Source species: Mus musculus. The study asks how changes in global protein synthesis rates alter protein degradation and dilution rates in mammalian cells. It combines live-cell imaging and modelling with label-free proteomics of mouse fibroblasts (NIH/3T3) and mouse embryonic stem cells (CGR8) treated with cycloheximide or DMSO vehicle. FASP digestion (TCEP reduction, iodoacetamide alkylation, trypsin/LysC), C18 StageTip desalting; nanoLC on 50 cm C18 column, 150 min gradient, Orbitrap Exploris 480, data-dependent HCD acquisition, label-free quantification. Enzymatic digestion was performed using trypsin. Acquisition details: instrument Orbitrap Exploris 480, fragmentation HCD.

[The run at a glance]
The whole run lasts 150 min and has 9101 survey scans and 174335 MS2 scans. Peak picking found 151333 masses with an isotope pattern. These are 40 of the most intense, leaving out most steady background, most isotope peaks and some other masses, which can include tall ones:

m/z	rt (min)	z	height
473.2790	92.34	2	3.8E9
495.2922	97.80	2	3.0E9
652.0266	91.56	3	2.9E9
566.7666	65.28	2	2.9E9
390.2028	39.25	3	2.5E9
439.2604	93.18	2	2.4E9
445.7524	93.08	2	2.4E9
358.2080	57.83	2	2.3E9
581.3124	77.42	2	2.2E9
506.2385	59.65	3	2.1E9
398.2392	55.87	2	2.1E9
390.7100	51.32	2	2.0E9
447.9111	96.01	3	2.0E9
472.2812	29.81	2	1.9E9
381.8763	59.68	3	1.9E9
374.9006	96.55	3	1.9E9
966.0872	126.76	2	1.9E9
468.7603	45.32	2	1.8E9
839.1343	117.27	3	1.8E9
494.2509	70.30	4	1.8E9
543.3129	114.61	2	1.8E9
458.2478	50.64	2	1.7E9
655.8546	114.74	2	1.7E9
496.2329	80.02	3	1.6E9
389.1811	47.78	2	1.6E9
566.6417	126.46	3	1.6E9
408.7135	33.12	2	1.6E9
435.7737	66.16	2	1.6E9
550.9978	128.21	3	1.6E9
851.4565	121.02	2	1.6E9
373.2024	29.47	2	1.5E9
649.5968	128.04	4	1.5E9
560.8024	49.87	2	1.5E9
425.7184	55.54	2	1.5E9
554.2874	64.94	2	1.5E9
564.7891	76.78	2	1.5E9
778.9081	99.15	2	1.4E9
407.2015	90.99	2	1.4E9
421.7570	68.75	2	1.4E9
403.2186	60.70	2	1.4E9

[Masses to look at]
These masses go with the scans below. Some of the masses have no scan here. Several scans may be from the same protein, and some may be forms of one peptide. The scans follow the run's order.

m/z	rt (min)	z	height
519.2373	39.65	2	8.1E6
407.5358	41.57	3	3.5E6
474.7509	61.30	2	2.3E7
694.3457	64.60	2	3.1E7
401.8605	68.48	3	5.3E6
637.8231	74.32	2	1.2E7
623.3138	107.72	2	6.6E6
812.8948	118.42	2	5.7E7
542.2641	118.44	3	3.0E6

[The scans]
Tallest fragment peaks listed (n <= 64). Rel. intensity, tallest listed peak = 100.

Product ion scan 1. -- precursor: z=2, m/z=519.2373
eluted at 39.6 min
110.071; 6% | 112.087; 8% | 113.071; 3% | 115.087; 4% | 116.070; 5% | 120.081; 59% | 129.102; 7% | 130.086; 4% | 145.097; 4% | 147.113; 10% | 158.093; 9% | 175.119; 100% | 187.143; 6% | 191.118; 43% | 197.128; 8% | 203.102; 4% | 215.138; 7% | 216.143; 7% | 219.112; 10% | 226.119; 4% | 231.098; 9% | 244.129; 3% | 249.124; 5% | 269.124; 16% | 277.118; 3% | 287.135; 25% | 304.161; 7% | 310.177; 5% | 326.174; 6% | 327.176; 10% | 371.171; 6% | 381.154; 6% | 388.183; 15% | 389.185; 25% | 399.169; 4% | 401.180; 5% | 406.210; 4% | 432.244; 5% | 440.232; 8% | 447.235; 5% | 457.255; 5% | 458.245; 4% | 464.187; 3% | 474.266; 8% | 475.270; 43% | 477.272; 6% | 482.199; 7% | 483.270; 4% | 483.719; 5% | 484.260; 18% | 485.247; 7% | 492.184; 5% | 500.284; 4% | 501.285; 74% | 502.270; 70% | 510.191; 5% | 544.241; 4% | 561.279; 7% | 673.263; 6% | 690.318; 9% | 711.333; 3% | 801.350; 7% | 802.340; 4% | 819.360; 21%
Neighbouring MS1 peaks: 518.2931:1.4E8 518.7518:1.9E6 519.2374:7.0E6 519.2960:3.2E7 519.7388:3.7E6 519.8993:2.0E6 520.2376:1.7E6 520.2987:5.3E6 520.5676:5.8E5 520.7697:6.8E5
Peak annotations:
147.11: y1 +K
310.18: y2 +Y
447.24: y3 +H
561.28: y4 +N
690.32: y5 +E
819.36: y6 +E
483.72: y7^2 +F
219.11: b2 +AF
129.10: y1-H2O
130.09: y1-NH3
801.35: y6-H2O
802.34: y6-NH3
401.18: y6-H2O^2
191.12: a2
381.15: internal-ENH
510.19: internal-EENH
110.07: Imm-H
120.08: Imm-F
Interpretation: AFEENHYK [99%]
From: Metalloreductase STEAP3 (Steap3, Q8CI59)

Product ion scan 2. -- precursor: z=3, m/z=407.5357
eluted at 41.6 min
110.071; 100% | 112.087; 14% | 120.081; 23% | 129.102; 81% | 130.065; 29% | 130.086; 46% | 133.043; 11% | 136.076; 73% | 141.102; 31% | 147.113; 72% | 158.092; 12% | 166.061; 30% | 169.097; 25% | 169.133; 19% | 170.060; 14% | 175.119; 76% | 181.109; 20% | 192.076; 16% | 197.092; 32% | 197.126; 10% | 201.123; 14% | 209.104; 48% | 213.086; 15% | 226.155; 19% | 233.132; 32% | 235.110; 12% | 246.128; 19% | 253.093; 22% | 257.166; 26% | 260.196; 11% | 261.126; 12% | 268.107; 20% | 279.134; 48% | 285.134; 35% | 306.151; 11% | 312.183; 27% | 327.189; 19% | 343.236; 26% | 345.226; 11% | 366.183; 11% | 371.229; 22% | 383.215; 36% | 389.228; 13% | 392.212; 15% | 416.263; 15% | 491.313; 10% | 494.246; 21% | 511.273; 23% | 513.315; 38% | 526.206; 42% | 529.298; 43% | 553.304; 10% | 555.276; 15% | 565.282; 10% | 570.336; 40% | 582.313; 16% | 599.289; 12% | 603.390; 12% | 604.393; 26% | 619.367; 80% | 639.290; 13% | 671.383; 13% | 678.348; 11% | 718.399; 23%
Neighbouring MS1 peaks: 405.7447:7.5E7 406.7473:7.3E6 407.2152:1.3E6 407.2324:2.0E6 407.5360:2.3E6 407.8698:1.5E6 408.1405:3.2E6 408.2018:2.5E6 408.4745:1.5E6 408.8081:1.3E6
Peak annotations:
175.12: y1 +R
383.22: y3 +AH
511.27: y4 +Q
582.31: y5 +A
526.21: b4
639.29: b5 +I
158.09: y1-NH3
366.18: y3-NH3
494.25: y4-NH3
565.28: y5-NH3
197.09: b3-H2O^2
133.04: a1
246.13: a2
110.07: Imm-H
112.09: Imm-R-NH3
Interpretation: C(+57.02)LHDIAQAHR [99%]
From: Proline-rich AKT1 substrate 1 (Akt1s1, Q9D1F4)

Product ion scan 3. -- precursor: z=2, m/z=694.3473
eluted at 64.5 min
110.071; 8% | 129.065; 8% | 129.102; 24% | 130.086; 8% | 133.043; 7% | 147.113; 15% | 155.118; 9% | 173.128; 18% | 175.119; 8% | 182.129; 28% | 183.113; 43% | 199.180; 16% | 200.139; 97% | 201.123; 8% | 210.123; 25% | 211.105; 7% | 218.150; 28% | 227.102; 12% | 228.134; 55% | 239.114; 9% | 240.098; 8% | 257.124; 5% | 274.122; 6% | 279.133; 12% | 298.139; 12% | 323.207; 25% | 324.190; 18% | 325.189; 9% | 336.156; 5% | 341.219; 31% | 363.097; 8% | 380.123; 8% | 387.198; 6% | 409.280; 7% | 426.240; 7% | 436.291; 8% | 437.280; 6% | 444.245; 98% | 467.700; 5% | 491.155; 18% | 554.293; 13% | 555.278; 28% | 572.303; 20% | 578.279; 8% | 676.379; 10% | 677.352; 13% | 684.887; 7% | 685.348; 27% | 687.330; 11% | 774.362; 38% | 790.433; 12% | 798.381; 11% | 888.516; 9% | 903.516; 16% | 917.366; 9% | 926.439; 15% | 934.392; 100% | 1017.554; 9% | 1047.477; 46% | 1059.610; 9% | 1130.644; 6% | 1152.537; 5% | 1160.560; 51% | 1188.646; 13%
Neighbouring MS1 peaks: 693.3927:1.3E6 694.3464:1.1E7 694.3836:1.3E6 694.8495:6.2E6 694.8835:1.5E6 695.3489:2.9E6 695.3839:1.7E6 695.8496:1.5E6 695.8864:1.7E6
Peak annotations:
147.11: y1 +K
218.15: y2 +A
444.25: y4 +PE
572.30: y5 +Q
687.33: y6 +D
774.36: y7 +S
934.39: y8 +C(+57.02)
467.70: y8^2
1047.48: y9 +I
1160.56: y10 +L
228.13: b2 +QV
341.22: b3 +L
129.10: y1-H2O
130.09: y1-NH3
201.12: y2-NH3
554.29: y5-H2O
555.28: y5-NH3
917.37: y8-NH3
210.12: b2-H2O
211.11: b2-NH3
323.21: b3-H2O
324.19: b3-NH3
436.29: b4-H2O
437.28: b4-NH3
798.38: b7-H2O
926.44: b8-H2O
1152.54: b10-H2O
200.14: a2
685.35: prec-H2O^2
227.10: internal-PE
274.12: internal-IC(+57.02)
298.14: internal-PEA
363.10: internal-C(+57.02)SD
491.16: internal-C(+57.02)SDQ
133.04: Imm-C(cam)
Interpretation: QVLIC(+57.02)SDQPEAK [99%]
From: Metalloreductase STEAP3 (Steap3, Q8CI59)
Probably co-isolated: TVEGVLIVHEHR (2+, m/z 694.89): y1 175.12, y4 578.28, y6 790.43, y7 903.52, y9 1059.61, y10 1188.65

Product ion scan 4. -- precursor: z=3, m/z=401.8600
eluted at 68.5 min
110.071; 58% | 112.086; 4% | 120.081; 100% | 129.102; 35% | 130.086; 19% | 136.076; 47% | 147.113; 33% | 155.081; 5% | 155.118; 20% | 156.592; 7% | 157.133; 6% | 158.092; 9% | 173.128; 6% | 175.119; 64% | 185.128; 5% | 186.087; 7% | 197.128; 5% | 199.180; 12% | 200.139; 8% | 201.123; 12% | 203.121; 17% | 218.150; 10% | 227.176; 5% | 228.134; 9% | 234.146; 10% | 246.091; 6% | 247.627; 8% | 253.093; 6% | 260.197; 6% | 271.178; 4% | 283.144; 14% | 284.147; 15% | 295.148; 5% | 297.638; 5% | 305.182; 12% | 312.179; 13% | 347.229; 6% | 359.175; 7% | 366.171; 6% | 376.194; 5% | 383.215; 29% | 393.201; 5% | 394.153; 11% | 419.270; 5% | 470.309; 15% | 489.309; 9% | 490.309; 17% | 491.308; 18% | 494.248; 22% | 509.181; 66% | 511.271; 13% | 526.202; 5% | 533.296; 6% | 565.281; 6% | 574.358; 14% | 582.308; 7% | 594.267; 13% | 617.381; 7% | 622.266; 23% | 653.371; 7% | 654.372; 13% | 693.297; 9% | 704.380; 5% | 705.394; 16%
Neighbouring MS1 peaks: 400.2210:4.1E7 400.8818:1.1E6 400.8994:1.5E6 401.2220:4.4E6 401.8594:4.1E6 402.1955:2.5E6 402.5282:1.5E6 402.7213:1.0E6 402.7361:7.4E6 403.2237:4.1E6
Compared with scan 2, this peptide measures about 17.03 Da lighter. Shared peaks include that scan's y1, y3, y4 and y5. Shifted by that mass: that scan's b4 to 509.18, b5 to 622.27.
Peak annotations:
175.12: y1 +R
312.18: y2 +H
156.59: y2^2
383.22: y3 +A
511.27: y4 +Q
582.31: y5 +A
394.15: b3 +C(+39.99)LH
509.18: b4 +D
622.27: b5 +I
693.30: b6 +A
158.09: y1-NH3
295.15: y2-NH3
494.25: y4-NH3
247.63: y4-NH3^2
565.28: y5-NH3
283.14: y5-NH3^2
246.09: b4-H2O^2
594.27: a5
110.07: Imm-H
112.09: Imm-R-NH3
Interpretation: C(+39.99)LHDIAQAHR [70%]
From: Proline-rich AKT1 substrate 1 (Akt1s1, Q9D1F4), if the peptide is right

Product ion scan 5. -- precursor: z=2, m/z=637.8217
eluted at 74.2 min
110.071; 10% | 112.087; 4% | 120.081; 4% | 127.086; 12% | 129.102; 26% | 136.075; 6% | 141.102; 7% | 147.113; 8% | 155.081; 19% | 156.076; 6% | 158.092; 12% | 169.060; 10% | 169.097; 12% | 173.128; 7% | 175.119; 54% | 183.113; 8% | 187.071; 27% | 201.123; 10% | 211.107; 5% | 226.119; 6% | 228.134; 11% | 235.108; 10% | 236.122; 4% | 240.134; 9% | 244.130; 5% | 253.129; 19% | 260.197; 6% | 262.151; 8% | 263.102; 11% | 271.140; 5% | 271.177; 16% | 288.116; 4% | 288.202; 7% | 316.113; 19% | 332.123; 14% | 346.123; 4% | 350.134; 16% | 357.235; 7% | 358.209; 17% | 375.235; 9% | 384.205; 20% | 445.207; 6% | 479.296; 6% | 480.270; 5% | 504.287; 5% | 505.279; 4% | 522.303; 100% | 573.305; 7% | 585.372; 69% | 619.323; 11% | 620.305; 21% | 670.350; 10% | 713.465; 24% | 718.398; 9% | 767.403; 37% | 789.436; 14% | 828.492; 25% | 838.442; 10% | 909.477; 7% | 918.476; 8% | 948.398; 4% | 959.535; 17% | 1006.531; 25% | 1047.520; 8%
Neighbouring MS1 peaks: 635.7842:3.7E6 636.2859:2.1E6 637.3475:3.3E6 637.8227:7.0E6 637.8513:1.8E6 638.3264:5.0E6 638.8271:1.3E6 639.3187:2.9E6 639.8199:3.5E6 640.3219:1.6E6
Peak annotations:
175.12: y1 +R
262.15: y2 +S
375.24: y3 +I
585.37: y5 +PL
713.47: y6 +K
357.24: y6^2
828.49: y7 +D
959.54: y8 +M
480.27: y8^2
573.31: y10^2 +GE
187.07: b2 +(+42.01)-SG
316.11: b3 +E
158.09: y1-NH3
358.21: y3-NH3
169.06: b2-H2O
288.12: a3
112.09: Imm-R-NH3
Interpretation: (+42.01)-SGEMDKPLISR [99%]
From: Metalloreductase STEAP3 (Steap3, Q8CI59)
Probably co-isolated: GPLPAAPPTAPER (2+, m/z 637.35): b2 155.08, y6 670.35, y7 767.40, y8 838.44, y9 909.48, y10 1006.53

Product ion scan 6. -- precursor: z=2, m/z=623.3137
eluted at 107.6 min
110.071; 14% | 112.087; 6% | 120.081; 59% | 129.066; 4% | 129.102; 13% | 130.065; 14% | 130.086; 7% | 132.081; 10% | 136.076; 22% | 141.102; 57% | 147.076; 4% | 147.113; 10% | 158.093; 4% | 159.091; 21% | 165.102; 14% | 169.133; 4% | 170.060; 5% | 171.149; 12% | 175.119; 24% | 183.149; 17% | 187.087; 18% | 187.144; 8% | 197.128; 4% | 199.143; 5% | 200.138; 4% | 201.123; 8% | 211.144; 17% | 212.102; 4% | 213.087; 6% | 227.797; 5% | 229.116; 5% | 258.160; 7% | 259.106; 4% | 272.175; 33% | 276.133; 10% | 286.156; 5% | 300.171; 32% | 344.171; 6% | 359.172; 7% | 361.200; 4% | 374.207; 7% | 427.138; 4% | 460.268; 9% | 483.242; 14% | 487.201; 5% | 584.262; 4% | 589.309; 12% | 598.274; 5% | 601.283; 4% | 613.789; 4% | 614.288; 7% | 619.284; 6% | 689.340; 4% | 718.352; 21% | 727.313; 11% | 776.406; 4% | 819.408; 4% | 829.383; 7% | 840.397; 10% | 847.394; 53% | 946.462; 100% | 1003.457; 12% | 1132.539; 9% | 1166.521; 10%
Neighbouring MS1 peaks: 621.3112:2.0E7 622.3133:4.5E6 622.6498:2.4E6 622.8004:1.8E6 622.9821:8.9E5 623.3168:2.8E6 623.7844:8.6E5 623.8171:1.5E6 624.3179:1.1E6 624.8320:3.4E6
Peak annotations:
175.12: y1 +R
361.20: y2 +W
460.27: y3 +V
589.31: y4 +E
718.35: y5 +E
847.39: y6 +E
946.46: y7 +V
1132.54: y8 +W
300.17: b2 +LW
158.09: y1-NH3
344.17: y2-NH3
286.16: y4-H2O^2
829.38: y6-H2O
272.18: a2
201.12: internal-VE-CO
229.12: internal-VE
487.20: internal-VEEE
112.09: Imm-R-NH3
159.09: Imm-W
Interpretation: LWVEEEVWR [99%]
From: Metalloreductase STEAP3 (Steap3, Q8CI59)

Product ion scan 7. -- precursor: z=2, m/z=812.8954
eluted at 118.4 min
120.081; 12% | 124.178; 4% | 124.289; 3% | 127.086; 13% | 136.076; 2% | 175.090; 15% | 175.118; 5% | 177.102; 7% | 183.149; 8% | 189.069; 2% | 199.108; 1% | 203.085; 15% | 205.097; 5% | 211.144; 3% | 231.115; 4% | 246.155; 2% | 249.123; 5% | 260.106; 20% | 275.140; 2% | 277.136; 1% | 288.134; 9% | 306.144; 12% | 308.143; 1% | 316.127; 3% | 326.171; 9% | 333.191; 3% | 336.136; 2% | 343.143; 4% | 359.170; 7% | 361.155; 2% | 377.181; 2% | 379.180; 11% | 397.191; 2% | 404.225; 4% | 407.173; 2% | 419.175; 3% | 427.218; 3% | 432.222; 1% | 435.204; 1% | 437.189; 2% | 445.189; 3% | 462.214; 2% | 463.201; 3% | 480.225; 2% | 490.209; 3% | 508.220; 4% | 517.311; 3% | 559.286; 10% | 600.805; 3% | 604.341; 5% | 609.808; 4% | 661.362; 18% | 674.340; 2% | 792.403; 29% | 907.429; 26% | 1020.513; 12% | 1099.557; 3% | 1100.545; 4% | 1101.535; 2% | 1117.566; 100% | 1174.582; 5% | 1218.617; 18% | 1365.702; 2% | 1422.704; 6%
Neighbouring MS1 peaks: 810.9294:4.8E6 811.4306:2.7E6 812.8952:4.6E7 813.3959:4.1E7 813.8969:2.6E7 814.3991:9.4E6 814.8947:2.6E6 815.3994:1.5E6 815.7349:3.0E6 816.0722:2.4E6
Peak annotations:
175.12: y1 +R
246.16: y2 +A
333.19: y3 +S
404.23: y4 +A
517.31: y5 +L
604.34: y6 +S
661.36: y7 +G
792.40: y8 +M
907.43: y9 +D
1020.51: y10 +L
1117.57: y11 +P
559.29: y11^2
1218.62: y12 +T
609.81: y12^2
1422.70: y14 +GF
203.09: b2 +AM
260.11: b3 +G
407.17: b4 +F
508.22: b5 +T
1099.56: y11-H2O
1100.55: y11-NH3
600.81: y12-H2O^2
674.34: y13-H2O^2
490.21: b5-H2O
175.09: a2
379.18: a4
480.23: a5
177.10: internal-GF-CO
183.15: internal-PL-CO
189.07: internal-MG
199.11: internal-TP
205.10: internal-GF
211.14: internal-PL
249.12: internal-FT
288.13: internal-GFT-H2O
306.14: internal-GFT
326.17: internal-PLD
336.14: internal-MGF
427.22: internal-TPLD
120.08: Imm-F
Interpretation: AMGFTPLDMGSLASAR [99%]
From: Metalloreductase STEAP3 (Steap3, Q8CI59)

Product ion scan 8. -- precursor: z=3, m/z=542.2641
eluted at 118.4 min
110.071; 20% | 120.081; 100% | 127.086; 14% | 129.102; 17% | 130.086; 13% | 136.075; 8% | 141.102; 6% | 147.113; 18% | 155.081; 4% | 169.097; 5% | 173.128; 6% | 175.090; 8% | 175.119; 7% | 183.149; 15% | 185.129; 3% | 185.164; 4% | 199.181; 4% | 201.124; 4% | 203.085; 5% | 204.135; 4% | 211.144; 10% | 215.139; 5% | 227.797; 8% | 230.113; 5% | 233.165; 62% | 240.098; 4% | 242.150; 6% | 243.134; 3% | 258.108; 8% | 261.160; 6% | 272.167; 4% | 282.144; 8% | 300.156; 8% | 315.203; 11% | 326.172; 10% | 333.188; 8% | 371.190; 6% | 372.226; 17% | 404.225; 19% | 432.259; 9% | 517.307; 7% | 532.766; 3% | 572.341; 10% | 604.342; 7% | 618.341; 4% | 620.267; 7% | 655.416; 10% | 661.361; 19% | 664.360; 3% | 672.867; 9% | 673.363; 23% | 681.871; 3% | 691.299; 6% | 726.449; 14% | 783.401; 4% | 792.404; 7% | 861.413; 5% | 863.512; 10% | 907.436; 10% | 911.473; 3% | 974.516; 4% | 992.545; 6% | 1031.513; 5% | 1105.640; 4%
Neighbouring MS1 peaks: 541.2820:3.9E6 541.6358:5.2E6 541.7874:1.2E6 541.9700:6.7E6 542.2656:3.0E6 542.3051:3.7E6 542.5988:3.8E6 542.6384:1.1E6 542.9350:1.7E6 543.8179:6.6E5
The same neutral mass as scan 7, at another charge and at about the same time. Shared peaks include that scan's y1, y3, y4, y5, y6, y7, y8 and y9.
Peak annotations:
175.12: y1 +R
333.19: y3 +SA
404.23: y4 +A
517.31: y5 +L
604.34: y6 +S
661.36: y7 +G
792.40: y8 +M
907.44: y9 +D
203.09: b2 +AM
175.09: a2
230.11: internal-ASA
326.17: internal-PLD
120.08: Imm-F
Interpretation: AMGFTPLDMGSLASAR [99%]
From: Metalloreductase STEAP3 (Steap3, Q8CI59)
Probably co-isolated: FIQEIEHALGLGPAK (3+, m/z 541.64): y1 147.11, b2 261.16, y3 315.20, y4 372.23, y7 655.42, y8 726.45, y9 863.51, y11 1105.64

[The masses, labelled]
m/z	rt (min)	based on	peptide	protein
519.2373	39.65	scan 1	AFEENHYK	Steap3
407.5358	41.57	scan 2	C(+57.02)LHDIAQAHR	Akt1s1
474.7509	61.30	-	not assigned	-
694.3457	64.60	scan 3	QVLIC(+57.02)SDQPEAK	Steap3
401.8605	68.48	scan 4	C(+39.99)LHDIAQAHR (uncertain)	Akt1s1, if the peptide is right
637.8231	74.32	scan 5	(+42.01)-SGEMDKPLISR	Steap3
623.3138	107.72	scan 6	LWVEEEVWR	Steap3
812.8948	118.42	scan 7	AMGFTPLDMGSLASAR	Steap3
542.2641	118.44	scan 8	AMGFTPLDMGSLASAR	Steap3

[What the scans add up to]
- Scans 1, 3, 5, 6, 7 and 8: 5 peptides of Metalloreductase STEAP3 (Steap3, Q8CI59). These scans cover residues 2-12, 164-175, 184-199, 348-356 and 418-425 of its 488 residues.